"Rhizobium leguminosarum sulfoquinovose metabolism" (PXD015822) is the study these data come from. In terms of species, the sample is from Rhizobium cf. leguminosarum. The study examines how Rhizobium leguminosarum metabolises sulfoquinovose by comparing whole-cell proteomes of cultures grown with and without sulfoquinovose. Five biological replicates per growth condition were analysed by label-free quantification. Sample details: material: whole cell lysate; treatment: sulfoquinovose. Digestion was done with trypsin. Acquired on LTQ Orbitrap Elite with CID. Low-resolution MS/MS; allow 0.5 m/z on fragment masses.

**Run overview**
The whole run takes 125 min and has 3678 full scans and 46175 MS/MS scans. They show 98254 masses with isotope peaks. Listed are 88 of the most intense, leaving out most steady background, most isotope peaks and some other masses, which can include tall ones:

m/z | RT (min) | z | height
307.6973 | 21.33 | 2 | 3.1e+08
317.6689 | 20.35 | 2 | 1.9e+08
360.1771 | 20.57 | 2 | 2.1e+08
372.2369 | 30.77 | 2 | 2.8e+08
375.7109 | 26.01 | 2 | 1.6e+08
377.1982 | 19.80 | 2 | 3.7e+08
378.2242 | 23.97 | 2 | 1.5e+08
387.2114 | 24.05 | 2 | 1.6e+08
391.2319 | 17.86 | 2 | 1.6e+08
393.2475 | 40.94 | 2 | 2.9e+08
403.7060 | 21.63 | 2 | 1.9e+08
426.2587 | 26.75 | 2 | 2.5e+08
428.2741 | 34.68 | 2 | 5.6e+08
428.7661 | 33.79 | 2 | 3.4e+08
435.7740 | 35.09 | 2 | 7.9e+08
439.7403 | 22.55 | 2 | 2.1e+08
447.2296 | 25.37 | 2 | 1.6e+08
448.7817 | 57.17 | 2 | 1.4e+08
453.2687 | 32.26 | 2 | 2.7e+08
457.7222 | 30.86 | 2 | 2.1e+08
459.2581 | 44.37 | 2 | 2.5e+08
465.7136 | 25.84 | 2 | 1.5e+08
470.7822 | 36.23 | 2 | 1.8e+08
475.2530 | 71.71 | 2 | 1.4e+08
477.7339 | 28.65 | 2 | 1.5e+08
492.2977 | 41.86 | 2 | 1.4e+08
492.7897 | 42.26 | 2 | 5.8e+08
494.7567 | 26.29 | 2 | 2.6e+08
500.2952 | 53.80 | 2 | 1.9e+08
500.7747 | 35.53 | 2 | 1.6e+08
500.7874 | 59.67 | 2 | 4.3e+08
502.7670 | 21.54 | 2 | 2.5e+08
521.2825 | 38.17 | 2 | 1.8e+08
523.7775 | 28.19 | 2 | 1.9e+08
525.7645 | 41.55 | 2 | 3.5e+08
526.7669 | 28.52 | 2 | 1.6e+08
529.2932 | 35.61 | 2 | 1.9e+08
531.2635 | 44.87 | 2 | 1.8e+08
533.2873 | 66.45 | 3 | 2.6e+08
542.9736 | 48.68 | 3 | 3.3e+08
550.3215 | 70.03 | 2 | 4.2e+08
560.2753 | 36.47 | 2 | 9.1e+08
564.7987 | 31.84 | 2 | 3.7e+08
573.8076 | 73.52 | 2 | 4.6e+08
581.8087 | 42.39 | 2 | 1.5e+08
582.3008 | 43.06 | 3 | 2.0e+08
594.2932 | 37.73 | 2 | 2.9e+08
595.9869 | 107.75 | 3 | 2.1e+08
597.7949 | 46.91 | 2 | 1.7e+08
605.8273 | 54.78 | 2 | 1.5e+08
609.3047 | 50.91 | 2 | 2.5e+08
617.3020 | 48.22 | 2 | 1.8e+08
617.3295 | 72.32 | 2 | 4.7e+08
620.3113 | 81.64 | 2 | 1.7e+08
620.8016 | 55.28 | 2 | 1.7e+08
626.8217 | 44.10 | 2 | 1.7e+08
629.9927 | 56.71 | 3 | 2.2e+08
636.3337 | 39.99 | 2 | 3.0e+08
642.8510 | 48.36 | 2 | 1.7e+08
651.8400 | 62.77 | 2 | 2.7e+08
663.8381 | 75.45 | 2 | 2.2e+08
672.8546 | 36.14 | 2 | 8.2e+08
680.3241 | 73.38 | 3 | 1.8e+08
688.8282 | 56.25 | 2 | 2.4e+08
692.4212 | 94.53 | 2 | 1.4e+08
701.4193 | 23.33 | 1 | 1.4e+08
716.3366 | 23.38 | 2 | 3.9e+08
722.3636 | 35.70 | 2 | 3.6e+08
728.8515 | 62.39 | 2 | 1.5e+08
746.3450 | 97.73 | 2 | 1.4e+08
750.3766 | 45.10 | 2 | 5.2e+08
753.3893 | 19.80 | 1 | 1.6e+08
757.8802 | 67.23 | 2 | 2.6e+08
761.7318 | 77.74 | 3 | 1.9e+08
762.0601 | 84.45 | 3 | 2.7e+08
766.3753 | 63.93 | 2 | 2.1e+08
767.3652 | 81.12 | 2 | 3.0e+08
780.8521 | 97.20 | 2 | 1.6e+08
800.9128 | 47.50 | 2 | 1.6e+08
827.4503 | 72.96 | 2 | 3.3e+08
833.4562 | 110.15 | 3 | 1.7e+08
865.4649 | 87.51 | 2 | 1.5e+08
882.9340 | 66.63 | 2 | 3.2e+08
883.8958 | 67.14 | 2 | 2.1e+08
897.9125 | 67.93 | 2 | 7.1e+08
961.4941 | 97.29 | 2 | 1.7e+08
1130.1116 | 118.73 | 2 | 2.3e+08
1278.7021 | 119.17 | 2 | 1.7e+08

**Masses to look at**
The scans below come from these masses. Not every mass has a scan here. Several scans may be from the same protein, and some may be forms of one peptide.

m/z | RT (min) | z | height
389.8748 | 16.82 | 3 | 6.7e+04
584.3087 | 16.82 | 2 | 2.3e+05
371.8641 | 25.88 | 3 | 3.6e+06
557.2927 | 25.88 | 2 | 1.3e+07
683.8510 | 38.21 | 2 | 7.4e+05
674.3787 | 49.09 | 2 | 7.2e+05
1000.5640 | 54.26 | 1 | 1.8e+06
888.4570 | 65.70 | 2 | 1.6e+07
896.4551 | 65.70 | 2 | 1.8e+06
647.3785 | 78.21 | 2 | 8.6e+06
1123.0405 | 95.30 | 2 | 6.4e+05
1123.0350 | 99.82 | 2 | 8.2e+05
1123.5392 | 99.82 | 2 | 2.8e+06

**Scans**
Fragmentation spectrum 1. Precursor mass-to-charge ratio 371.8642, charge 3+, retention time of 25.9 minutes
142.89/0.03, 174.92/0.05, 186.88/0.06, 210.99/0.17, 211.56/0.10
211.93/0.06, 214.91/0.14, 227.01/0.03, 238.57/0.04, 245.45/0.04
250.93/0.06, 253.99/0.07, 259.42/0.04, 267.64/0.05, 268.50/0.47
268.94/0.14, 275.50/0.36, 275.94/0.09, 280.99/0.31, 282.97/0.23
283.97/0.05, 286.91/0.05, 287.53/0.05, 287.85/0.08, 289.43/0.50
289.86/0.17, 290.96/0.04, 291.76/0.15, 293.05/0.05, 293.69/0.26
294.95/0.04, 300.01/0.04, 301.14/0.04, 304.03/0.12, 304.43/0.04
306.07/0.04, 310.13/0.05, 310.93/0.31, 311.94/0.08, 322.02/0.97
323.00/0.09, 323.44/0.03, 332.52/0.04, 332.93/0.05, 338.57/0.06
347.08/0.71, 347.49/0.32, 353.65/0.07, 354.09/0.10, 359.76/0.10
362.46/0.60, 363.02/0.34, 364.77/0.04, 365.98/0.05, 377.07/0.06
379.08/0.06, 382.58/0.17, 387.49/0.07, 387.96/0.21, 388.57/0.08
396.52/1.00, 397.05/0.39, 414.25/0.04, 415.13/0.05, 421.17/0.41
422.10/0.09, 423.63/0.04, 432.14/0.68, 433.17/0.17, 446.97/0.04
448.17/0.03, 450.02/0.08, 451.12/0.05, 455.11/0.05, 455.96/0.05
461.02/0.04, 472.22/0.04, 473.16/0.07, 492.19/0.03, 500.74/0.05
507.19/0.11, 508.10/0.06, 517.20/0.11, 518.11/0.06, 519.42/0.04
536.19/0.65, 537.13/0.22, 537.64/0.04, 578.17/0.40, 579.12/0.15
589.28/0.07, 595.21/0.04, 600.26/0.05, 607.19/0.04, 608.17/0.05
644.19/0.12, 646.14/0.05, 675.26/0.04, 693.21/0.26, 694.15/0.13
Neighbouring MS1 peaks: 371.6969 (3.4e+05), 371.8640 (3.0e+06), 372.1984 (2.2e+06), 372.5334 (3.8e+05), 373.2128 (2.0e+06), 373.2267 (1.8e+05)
Assigned peaks: 174.92 y1, 210.99 y3 2+, 268.50 y4 2+, 289.43 b6 2+, 304.03 y5 2+ or y2-H2O, 322.02 y2, 347.08 b7 2+, 379.08 b3, 396.52 b8 2+, 421.17 y3, 422.10 y3 13C, 432.14 y8 2+ or b4-H2O, 450.02 b4, 507.19 b5, 536.19 y4, 537.13 y4 13C, 578.17 b6, 579.12 b6 13C, 607.19 y5, 693.21 b7, 694.15 b7 13C
Interpretation: LHQAGADVFR
Est. probability: 99%
From: Pyruvate kinase (BMW22_25305, A0A1L3ZFT3, Rhizobium leguminosarum)

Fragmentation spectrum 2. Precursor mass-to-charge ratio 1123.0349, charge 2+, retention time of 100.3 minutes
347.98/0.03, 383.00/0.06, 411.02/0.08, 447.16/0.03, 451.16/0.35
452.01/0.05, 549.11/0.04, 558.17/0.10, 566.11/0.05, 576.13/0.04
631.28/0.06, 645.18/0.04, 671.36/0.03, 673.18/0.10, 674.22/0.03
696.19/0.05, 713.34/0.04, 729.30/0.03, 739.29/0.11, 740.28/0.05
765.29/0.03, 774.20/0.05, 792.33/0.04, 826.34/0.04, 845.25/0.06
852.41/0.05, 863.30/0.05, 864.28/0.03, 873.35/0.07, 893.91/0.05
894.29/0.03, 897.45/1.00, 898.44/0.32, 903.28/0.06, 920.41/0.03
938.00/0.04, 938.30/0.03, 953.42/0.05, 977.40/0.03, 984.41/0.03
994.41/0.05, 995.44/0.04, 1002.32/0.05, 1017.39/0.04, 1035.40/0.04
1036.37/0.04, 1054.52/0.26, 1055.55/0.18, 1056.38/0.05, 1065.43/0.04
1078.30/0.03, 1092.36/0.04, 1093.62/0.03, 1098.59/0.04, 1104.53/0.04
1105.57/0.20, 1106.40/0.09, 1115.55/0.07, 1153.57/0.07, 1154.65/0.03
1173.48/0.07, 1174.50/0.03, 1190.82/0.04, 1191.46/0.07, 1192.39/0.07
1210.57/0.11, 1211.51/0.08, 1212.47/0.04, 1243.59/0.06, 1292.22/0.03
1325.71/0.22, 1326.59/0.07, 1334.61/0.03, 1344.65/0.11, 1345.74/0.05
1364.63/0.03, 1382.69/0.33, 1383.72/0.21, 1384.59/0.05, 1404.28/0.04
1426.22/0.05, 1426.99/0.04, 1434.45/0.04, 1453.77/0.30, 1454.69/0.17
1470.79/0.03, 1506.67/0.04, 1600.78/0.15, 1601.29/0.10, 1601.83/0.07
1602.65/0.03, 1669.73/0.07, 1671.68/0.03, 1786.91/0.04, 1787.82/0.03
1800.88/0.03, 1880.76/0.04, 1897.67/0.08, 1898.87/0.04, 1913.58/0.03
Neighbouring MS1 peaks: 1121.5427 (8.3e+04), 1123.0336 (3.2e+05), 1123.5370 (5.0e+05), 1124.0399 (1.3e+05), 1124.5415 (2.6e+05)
Assigned peaks: 447.16 y5, 558.17 y6-H2O, 645.18 b5, 739.29 y7, 740.28 y7 13C, 774.20 b6-H2O, 792.33 b6, 845.25 b7-H2O, 852.41 y8, 863.30 b7, 864.28 b7 13C, 920.41 b8, 953.42 y9, 1017.39 b9-H2O, 1035.40 b9, 1054.52 y10, 1055.55 y10 13C, 1092.36 b10, 1153.57 y11, 1154.65 y11 13C, 1173.48 b11-H2O, 1191.46 b11, 1192.39 b11 13C, 1210.57 y12, 1211.51 y12 13C, 1325.71 y13, 1326.59 y13 13C, 1364.63 y14-H2O, 1382.69 y14, 1383.72 y14 13C, 1453.77 y15, 1454.69 y15 13C, 1506.67 b14, 1600.78 y16, 1669.73 b15, 1786.91 y17, 1787.82 y17 13C, 1880.76 b17-NH3, 1897.67 b17
Interpretation: ETVEWFAGN[Deamidated]GVTTLYEVGSGK
Est. probability: 99%
From: Malonyl CoA-acyl carrier protein transacylase (fabD, A0A7Y2R272, Rhizobium laguerreae)

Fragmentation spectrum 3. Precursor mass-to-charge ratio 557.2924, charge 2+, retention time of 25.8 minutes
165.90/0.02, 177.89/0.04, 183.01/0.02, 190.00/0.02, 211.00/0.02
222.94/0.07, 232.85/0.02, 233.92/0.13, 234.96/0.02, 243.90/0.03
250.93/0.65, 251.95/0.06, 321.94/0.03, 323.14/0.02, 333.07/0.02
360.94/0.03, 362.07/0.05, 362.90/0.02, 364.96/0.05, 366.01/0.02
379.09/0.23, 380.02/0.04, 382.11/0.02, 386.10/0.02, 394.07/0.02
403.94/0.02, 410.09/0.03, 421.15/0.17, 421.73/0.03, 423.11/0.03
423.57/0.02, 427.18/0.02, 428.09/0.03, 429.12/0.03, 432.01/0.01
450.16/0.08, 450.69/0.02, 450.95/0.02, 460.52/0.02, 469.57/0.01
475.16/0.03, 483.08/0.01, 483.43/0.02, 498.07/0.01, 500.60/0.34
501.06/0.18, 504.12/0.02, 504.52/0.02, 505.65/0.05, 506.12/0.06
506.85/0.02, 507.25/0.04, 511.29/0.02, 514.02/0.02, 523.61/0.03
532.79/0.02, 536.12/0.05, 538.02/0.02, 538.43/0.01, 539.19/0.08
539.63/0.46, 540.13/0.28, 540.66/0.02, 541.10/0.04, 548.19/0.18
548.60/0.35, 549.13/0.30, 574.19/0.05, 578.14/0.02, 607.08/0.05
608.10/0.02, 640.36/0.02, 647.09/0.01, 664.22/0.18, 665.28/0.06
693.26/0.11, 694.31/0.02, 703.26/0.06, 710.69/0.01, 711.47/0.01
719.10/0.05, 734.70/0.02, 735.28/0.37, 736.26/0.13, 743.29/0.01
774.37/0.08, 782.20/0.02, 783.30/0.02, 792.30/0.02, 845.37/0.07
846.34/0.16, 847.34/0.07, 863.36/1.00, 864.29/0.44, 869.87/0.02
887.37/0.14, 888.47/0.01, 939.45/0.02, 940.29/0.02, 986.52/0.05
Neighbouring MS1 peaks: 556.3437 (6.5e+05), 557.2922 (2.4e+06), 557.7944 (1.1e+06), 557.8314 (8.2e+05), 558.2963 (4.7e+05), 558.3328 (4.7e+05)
Same neutral mass as scan 1, in a different charge state and at about the same time. Recurring here: that scan's b3, b4, b7, y3 and y4.
Assigned peaks: 250.93 b2, 362.07 b3-NH3, 379.09 b3, 380.02 b3 13C, 421.15 y3, 450.16 b4, 500.60 y9 2+, 536.12 y4, 548.60 precursor-H2O 2+, 549.13 precursor-NH3 2+, 664.22 y6, 693.26 b7, 694.31 b7 13C, 735.28 y7, 736.26 y7 13C, 774.37 b8-H2O, 792.30 b8, 845.37 y8-H2O, 846.34 y8-NH3, 847.34 y8-NH3 13C, 863.36 y8, 864.29 y8 13C, 939.45 b9
Interpretation: LHQAGADVFR
Est. probability: 99%
From: Pyruvate kinase (BMW22_25305, A0A1L3ZFT3, Rhizobium leguminosarum)

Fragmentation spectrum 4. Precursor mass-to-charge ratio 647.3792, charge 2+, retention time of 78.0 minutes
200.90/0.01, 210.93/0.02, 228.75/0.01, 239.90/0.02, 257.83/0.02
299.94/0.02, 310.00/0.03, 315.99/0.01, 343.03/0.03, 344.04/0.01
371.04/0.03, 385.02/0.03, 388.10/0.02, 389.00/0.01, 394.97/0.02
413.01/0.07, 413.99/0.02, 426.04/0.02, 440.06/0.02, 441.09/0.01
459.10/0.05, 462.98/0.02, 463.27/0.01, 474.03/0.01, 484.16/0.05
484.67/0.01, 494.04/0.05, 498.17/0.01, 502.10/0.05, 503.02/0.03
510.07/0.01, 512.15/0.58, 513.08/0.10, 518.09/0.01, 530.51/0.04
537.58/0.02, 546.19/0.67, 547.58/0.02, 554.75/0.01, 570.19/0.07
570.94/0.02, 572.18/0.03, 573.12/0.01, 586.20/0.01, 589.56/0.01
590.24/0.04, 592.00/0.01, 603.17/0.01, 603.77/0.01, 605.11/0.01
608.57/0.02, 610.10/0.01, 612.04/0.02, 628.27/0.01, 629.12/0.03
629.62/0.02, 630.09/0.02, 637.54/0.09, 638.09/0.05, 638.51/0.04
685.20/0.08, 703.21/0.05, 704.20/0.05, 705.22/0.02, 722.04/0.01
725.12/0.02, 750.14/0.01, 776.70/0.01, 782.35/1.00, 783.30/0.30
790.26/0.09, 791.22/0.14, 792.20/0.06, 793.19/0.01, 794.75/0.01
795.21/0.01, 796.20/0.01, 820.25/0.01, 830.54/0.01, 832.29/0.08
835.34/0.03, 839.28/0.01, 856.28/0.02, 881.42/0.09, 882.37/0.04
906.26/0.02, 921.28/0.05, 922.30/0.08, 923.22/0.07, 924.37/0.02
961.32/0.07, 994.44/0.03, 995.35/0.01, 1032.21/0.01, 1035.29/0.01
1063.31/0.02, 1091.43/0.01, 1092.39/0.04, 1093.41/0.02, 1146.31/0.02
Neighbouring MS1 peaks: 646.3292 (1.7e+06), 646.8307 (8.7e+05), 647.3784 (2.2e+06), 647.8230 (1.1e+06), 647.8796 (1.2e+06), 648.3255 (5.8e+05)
Assigned peaks: 371.04 y3-NH3, 385.02 a4, 413.01 b4, 413.99 b4 13C, 459.10 y4, 484.16 a5, 494.04 b5-H2O, 512.15 b5, 513.08 b5 13C, 546.19 y10 2+, 572.18 y5, 782.35 y7, 783.30 y7 13C, 835.34 b8, 881.42 y8, 882.37 y8 13C, 906.26 b9, 994.44 y9, 995.35 y9 13C
Interpretation: SDPIVPLIANVR
Est. probability: 99%
From: Malonyl CoA-acyl carrier protein transacylase (fabD, A0A7Y2R272, Rhizobium laguerreae)

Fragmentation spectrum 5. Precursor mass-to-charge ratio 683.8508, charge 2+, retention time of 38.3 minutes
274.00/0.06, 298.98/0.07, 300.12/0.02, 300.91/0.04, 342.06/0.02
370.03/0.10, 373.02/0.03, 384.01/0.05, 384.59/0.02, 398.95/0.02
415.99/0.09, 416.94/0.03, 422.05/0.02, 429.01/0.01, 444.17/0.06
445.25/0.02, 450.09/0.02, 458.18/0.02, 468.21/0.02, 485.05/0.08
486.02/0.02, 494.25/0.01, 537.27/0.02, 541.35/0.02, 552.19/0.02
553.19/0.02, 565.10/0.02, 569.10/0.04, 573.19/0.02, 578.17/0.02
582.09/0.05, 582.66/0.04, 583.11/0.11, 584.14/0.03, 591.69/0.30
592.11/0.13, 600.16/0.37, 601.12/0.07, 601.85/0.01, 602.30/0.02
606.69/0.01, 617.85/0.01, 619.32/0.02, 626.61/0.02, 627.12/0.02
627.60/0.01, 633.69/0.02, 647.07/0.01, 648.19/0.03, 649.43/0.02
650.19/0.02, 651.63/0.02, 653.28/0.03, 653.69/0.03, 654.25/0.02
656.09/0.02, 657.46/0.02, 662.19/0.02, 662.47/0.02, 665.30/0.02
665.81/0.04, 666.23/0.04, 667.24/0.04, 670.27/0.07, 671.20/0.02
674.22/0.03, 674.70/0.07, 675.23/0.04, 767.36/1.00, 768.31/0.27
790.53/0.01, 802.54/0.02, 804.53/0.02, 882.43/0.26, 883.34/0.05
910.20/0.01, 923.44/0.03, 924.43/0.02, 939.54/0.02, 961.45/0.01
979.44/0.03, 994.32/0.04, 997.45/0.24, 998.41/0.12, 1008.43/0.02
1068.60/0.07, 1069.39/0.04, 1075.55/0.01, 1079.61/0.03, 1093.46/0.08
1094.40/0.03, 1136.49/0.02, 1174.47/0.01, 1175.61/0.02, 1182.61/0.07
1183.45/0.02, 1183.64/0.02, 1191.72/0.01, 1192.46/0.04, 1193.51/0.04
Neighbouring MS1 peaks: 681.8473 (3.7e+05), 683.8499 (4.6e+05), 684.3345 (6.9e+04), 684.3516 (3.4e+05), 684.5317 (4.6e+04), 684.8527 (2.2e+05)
Assigned peaks: 274.00 y2, 298.98 b3, 342.06 a4, 370.03 b4, 373.02 y3, 444.17 y4, 445.25 y4 13C, 468.21 b5-NH3, 485.05 b5, 486.02 b5 13C, 582.09 b6-H2O, 583.11 b6-NH3, 584.14 b6-NH3 13C, 591.69 y11 2+, 600.16 b6, 601.12 b6 13C, 653.28 y6-NH3, 670.27 y6, 671.20 y6 13C, 767.36 y7, 768.31 y7 13C, 882.43 y8, 883.34 y8 13C, 923.44 b9, 979.44 y9-H2O, 994.32 b10, 997.45 y9, 998.41 y9 13C, 1093.46 b11, 1094.40 b11 13C, 1182.61 y11, 1183.45 y11 13C, 1192.46 b12
Interpretation: AINADDPPEAVVR
Est. probability: 99%
From: HlyC/CorC family transporter (A4U53_22215, A0A179BRF6, Rhizobium leguminosarum)

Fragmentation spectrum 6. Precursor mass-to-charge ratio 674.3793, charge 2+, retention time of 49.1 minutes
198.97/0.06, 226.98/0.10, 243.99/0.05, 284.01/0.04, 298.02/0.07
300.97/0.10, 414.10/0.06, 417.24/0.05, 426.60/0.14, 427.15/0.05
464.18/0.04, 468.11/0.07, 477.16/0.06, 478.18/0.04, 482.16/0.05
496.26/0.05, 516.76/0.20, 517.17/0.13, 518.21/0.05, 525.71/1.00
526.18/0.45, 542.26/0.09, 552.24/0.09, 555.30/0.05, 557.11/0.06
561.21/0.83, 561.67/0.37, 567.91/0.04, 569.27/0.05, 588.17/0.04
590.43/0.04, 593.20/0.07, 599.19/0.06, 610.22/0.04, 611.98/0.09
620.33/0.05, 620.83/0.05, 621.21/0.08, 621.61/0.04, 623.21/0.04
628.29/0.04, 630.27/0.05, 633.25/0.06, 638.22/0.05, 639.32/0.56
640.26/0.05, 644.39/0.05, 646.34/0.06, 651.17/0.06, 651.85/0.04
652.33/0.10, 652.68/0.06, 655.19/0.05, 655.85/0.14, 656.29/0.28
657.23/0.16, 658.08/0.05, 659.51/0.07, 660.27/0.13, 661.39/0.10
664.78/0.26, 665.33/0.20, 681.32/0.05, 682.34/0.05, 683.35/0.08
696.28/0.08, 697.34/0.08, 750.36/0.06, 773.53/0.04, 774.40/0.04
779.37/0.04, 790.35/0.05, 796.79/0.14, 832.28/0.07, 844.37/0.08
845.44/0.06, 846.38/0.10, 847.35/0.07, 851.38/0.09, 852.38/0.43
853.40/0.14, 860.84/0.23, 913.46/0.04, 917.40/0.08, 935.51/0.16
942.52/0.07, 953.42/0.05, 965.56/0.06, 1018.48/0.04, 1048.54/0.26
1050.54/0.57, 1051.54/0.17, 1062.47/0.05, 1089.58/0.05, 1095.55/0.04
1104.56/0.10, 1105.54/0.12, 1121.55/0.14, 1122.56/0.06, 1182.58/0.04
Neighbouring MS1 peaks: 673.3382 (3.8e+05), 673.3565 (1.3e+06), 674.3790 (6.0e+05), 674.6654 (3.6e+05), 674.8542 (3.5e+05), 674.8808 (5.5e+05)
Assigned peaks: 226.98 b2 or y2-NH3, 243.99 y2, 298.02 b3, 426.60 y8 2+, 496.26 b5, 525.71 y10 2+, 552.24 y5-NH3 or y11-H2O 2+, 561.21 y11 2+, 569.27 y5, 593.20 b6, 665.33 precursor-H2O 2+, 779.37 b8, 852.38 y8, 853.40 y8 13C, 935.51 y9-H2O, 953.42 y9, 1050.54 y10, 1051.54 y10 13C, 1104.56 b11, 1121.55 y11, 1122.56 y11 13C
Interpretation: LLAPTPDAPVEPK
Est. probability: 99%
From: CAP-Gly domain protein (A4U53_26780, A0A179BJS4, Rhizobium leguminosarum)

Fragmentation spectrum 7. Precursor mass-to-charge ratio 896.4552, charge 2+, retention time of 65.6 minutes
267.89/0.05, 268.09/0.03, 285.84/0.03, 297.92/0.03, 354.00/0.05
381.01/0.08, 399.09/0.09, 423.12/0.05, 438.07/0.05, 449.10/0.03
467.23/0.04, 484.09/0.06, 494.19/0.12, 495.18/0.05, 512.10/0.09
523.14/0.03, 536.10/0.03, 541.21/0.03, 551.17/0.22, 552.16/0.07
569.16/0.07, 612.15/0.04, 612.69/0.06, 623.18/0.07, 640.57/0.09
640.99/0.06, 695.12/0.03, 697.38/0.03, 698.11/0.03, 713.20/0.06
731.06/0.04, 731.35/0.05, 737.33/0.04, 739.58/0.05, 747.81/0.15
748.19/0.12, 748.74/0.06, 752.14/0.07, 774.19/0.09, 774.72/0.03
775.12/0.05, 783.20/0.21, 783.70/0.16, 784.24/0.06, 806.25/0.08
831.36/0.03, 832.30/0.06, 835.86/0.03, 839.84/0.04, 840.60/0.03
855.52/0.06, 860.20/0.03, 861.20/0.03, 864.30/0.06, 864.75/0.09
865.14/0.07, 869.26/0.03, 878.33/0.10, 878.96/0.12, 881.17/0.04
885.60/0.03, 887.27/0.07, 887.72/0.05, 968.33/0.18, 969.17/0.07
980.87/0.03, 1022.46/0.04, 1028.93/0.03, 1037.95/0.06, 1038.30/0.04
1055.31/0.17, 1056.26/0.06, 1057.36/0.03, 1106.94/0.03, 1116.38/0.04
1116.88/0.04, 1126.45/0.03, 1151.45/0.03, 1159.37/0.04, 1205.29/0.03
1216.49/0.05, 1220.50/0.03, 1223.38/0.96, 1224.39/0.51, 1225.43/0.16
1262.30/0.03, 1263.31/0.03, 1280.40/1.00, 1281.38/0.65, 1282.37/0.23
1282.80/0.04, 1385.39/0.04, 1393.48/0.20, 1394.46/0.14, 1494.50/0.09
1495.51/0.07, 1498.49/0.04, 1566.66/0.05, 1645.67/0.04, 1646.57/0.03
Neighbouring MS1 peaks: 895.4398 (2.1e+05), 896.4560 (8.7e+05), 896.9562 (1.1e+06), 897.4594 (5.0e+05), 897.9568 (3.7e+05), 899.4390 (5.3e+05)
Assigned peaks: 381.01 b4-H2O, 399.09 b4, 494.19 b5-H2O, 512.10 b5, 536.10 y4, 541.21 a6, 551.17 b6-H2O, 552.16 b6-H2O 13C, 569.16 b6, 612.15 y11 2+, 623.18 y5, 640.57 y12 2+, 737.33 b8, 747.81 y14 2+, 752.14 y6, 774.19 y15-H2O 2+, 783.20 y15 2+, 806.25 b9-H2O, 839.84 y16 2+, 864.30 y7-NH3, 881.17 y7, 968.33 y8, 969.17 y8 13C, 1022.46 b11-H2O, 1038.30 y9-NH3, 1055.31 y9, 1056.26 y9 13C, 1126.45 y10, 1151.45 b12-H2O, 1223.38 y11, 1224.39 y11 13C, 1280.40 y12, 1281.38 y12 13C, 1393.48 y13, 1394.46 y13 13C, 1494.50 y14, 1495.51 y14 13C, 1645.67 b16, 1646.57 b16 13C
Interpretation: ILATLGPASSEESM[Oxidation]IEK
Est. probability: 99%
From: Pyruvate kinase (BMW22_25305, A0A1L3ZFT3, Rhizobium leguminosarum)

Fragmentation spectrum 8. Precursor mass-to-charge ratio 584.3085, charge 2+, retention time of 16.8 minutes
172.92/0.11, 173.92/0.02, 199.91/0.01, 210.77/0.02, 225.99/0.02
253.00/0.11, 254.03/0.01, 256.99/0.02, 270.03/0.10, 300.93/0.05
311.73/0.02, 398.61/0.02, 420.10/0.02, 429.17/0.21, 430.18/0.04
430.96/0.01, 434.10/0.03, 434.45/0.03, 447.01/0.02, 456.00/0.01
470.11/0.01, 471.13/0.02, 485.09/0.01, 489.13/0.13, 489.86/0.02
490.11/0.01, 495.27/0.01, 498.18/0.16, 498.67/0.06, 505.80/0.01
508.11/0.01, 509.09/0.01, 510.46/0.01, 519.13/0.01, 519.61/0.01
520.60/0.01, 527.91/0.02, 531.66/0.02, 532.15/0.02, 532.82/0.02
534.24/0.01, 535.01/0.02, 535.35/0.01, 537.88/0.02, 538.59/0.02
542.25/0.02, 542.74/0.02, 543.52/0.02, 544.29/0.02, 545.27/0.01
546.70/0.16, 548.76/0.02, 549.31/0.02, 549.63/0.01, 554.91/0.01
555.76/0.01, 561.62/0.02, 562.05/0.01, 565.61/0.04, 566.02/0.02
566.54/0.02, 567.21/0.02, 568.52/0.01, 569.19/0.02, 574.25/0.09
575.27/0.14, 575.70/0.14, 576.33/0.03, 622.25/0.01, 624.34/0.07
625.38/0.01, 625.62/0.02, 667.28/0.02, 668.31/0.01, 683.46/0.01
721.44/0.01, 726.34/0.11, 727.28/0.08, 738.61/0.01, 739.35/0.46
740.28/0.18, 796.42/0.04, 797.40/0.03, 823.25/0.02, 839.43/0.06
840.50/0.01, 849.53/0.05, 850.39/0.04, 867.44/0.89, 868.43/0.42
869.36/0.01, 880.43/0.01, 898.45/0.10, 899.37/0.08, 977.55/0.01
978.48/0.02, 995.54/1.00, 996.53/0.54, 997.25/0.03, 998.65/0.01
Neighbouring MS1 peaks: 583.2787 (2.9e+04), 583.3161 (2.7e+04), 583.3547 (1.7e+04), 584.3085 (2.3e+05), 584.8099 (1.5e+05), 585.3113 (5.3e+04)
Assigned peaks: 172.92 y2, 253.00 b2-NH3, 270.03 b2, 429.17 y5, 430.18 y5 13C, 498.18 b10 2+, 544.29 y6, 546.70 b11 2+, 575.27 precursor-H2O 2+, 624.34 b6, 625.38 b6 13C, 739.35 b7, 740.28 b7 13C, 796.42 b8, 839.43 a9, 849.53 b9-H2O, 867.44 b9, 868.43 b9 13C, 898.45 y10, 995.54 b10, 996.53 b10 13C
Interpretation: IRPAGEDGAKPG
Est. probability: 99%
From: HlyC/CorC family transporter (A4U53_22215, A0A179BRF6, Rhizobium leguminosarum)

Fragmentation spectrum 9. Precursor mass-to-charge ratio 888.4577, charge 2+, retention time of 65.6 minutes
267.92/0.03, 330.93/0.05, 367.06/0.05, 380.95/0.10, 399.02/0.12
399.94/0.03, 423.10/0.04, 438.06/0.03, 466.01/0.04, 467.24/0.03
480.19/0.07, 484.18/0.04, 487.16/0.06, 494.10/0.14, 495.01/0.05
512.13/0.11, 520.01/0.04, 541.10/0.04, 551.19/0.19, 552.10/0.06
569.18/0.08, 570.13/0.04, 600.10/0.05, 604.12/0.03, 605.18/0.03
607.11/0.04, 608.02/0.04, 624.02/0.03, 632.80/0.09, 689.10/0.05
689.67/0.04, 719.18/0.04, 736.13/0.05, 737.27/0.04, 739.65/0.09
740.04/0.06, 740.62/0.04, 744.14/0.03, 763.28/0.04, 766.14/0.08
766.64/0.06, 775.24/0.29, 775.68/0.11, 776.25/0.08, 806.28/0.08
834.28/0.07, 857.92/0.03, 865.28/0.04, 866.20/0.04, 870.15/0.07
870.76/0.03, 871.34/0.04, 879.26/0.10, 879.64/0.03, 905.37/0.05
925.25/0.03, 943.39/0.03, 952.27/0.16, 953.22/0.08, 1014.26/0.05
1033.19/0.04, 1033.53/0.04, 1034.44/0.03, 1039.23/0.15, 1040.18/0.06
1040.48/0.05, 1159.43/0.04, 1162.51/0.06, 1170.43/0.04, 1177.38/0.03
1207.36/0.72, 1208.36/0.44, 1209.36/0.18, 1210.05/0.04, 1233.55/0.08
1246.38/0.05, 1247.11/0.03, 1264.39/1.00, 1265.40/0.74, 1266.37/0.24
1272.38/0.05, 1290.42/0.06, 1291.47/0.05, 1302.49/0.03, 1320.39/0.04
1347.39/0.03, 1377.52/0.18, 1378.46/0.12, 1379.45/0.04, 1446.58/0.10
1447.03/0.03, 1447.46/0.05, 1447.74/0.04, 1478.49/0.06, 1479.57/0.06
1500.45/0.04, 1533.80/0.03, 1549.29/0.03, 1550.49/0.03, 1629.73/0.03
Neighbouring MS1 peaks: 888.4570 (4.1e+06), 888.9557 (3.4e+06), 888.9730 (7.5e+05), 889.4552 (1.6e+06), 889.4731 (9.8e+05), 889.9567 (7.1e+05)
Against scan 7, this peptide measures about 15.99 Da lighter. Shared peaks include that scan's b4, b5 and b6. Moved by the same mass: that scan's b16 to 1629.73, y5 to 607.11, y6 to 736.13, y7 to 865.28, y8 to 952.27.
Assigned peaks: 380.95 b4-H2O, 399.02 b4, 399.94 b4 13C, 484.18 a5, 494.10 b5-H2O, 495.01 b5-H2O 13C, 512.13 b5, 551.19 b6-H2O, 552.10 b6-H2O 13C, 569.18 b6, 570.13 b6 13C, 604.12 y11 2+, 607.11 y5, 632.80 y12 2+, 736.13 y6, 739.65 y14 2+, 775.24 y15 2+, 806.28 b9-H2O, 865.28 y7, 879.26 precursor-H2O 2+, 952.27 y8, 953.22 y8 13C, 1039.23 y9, 1040.18 y9 13C, 1207.36 y11, 1208.36 y11 13C, 1246.38 y12-H2O, 1264.39 y12, 1265.40 y12 13C, 1377.52 y13, 1378.46 y13 13C, 1478.49 y14, 1479.57 y14 13C, 1629.73 b16
Interpretation: ILATLGPASSEESMIEK
Est. probability: 99%
From: Pyruvate kinase (BMW22_25305, A0A1L3ZFT3, Rhizobium leguminosarum)

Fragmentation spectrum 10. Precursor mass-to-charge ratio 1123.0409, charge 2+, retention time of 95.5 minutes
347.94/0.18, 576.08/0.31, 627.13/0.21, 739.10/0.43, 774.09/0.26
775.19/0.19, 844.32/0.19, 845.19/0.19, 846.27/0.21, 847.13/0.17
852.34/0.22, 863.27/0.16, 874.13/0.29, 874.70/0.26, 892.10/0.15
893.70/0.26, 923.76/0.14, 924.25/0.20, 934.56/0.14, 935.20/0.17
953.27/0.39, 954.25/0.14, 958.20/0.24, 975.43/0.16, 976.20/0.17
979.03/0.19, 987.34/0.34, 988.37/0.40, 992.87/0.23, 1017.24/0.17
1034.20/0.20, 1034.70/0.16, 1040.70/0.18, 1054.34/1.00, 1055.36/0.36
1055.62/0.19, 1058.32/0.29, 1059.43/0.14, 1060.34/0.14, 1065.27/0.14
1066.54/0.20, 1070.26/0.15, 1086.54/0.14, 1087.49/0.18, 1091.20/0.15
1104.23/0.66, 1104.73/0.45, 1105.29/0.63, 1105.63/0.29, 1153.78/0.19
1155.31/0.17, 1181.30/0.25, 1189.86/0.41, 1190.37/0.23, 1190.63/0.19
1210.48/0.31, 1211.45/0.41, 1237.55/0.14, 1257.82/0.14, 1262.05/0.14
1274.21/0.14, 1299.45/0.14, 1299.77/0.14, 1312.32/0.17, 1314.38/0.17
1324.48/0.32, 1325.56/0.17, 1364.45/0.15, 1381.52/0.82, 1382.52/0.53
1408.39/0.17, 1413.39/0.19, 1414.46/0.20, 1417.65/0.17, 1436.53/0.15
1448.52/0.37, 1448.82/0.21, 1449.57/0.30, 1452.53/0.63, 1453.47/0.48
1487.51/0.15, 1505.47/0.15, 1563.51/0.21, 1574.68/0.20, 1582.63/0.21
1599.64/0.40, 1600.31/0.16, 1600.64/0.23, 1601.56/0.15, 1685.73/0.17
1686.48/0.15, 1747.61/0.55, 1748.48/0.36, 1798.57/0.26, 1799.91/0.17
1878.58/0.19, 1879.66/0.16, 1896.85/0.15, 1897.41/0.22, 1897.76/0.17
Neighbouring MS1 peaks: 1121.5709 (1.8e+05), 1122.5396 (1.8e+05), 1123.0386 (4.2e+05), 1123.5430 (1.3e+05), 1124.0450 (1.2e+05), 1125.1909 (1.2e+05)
Assigned peaks: 347.94 y4, 576.08 y6, 627.13 b5-H2O, 739.10 y7, 774.09 b6-H2O, 845.19 b7-H2O, 852.34 y8, 863.27 b7, 953.27 y9, 954.25 y9 13C, 1017.24 b9-NH3, 1034.20 b9, 1054.34 y10, 1055.36 y10 13C, 1091.20 b10, 1190.37 b11, 1210.48 y12, 1324.48 y13, 1325.56 y13 13C, 1364.45 y14-NH3 or a13, 1381.52 y14, 1382.52 y14 13C, 1452.53 y15, 1453.47 y15 13C, 1487.51 b14-H2O, 1505.47 b14, 1582.63 y16-NH3, 1599.64 y16
Interpretation: ETVEWFAGNGVTTLYEVGSGK as its M+1 isotope
Est. probability: 99%
From: Malonyl CoA-acyl carrier protein transacylase (fabD, A0A7Y2R272, Rhizobium laguerreae)

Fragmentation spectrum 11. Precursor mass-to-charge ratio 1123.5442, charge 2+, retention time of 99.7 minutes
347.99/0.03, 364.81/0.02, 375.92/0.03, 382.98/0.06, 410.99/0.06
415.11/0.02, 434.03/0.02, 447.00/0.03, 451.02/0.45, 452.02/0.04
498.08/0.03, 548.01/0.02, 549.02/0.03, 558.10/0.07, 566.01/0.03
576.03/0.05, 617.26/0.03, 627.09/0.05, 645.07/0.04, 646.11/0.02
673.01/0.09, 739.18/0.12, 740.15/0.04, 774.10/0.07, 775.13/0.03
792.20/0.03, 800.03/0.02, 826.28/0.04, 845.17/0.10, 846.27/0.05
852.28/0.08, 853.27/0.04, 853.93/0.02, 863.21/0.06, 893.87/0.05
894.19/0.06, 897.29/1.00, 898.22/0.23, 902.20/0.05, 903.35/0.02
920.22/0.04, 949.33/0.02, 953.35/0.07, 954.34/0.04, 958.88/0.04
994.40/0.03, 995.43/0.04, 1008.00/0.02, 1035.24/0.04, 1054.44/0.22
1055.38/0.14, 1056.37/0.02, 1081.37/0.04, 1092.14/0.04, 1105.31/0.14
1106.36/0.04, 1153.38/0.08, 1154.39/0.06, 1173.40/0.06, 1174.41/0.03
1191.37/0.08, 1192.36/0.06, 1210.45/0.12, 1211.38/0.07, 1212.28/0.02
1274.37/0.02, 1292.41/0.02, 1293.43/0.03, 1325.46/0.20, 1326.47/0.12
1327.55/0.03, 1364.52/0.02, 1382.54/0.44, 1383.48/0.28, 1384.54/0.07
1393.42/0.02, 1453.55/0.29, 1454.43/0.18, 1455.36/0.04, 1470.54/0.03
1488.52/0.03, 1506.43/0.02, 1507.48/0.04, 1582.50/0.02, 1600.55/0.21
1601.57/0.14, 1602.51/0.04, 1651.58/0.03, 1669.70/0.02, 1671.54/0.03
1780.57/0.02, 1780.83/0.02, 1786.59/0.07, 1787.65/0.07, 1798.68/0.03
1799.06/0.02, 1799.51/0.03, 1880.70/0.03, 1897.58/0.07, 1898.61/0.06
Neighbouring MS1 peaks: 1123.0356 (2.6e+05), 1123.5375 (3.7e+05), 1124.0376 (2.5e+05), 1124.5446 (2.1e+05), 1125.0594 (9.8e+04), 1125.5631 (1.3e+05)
Assigned peaks: 347.99 y4, 447.00 y5, 558.10 y6-H2O, 576.03 y6, 627.09 b5-H2O, 645.07 b5, 646.11 b5 13C, 739.18 y7, 740.15 y7 13C, 774.10 b6-H2O, 775.13 b6-H2O 13C, 792.20 b6, 845.17 b7-H2O, 846.27 b7-H2O 13C, 852.28 y8, 853.27 y8 13C, 863.21 b7, 893.87 y17 2+, 902.20 b8-H2O, 903.35 b8-H2O 13C, 920.22 b8, 953.35 y9, 954.34 y9 13C, 1035.24 b9, 1054.44 y10, 1055.38 y10 13C, 1153.38 y11, 1154.39 y11 13C, 1173.40 b11-H2O, 1191.37 b11, 1192.36 b11 13C, 1210.45 y12, 1211.38 y12 13C, 1274.37 b12-H2O, 1292.41 b12, 1325.46 y13, 1326.47 y13 13C, 1364.52 y14-H2O, 1382.54 y14, 1383.48 y14 13C, 1393.42 b13, 1453.55 y15, 1454.43 y15 13C, 1488.52 b14-H2O, 1600.55 y16, 1601.57 y16 13C, 1651.58 b15-H2O, 1669.70 b15, 1780.57 b16-H2O, 1798.68 b16, 1880.70 b17-NH3
Interpretation: ETVEWFAGN[Deamidated]GVTTLYEVGSGK as its M+1 isotope
Est. probability: 90%
From: Malonyl CoA-acyl carrier protein transacylase (fabD, A0A7Y2R272, Rhizobium laguerreae)

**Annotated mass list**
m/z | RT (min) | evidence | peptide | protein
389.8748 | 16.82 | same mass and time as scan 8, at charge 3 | IRPAGEDGAKPG | HlyC/CorC family transporter (A0A179BRF6)
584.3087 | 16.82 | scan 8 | IRPAGEDGAKPG | HlyC/CorC family transporter (A0A179BRF6)
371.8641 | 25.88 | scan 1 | LHQAGADVFR | Pyruvate kinase (A0A1L3ZFT3)
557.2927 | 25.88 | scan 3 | LHQAGADVFR | Pyruvate kinase (A0A1L3ZFT3)
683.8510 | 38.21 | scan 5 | AINADDPPEAVVR | HlyC/CorC family transporter (A0A179BRF6)
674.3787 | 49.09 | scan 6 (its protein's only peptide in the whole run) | LLAPTPDAPVEPK | CAP-Gly domain protein (A0A179BJS4) (rests on one peptide)
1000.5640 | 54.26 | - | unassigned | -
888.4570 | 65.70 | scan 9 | ILATLGPASSEESMIEK | Pyruvate kinase (A0A1L3ZFT3)
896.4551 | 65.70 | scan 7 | ILATLGPASSEESM[Oxidation]IEK | Pyruvate kinase (A0A1L3ZFT3)
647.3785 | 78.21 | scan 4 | SDPIVPLIANVR | fabD
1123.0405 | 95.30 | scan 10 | ETVEWFAGNGVTTLYEVGSGK as its M+1 isotope | fabD
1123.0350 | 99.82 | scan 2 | ETVEWFAGN[Deamidated]GVTTLYEVGSGK | fabD
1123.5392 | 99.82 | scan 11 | ETVEWFAGN[Deamidated]GVTTLYEVGSGK as its M+1 isotope | fabD

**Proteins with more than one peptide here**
- Scans 1, 3, 7 and 9: 2 peptides of Pyruvate kinase (BMW22_25305, A0A1L3ZFT3, Rhizobium leguminosarum). These scans cover residues 9-35 of its 479 residues.
- Scans 2, 4, 10 and 11: 2 peptides of Malonyl CoA-acyl carrier protein transacylase (fabD, A0A7Y2R272, Rhizobium laguerreae). These scans cover residues 224-235 and 261-281 of its 314 residues.
- Scans 5 and 8: 2 peptides of HlyC/CorC family transporter (A4U53_22215, A0A179BRF6, Rhizobium leguminosarum). These scans cover residues 226-238 and 426-437 of its 437 residues.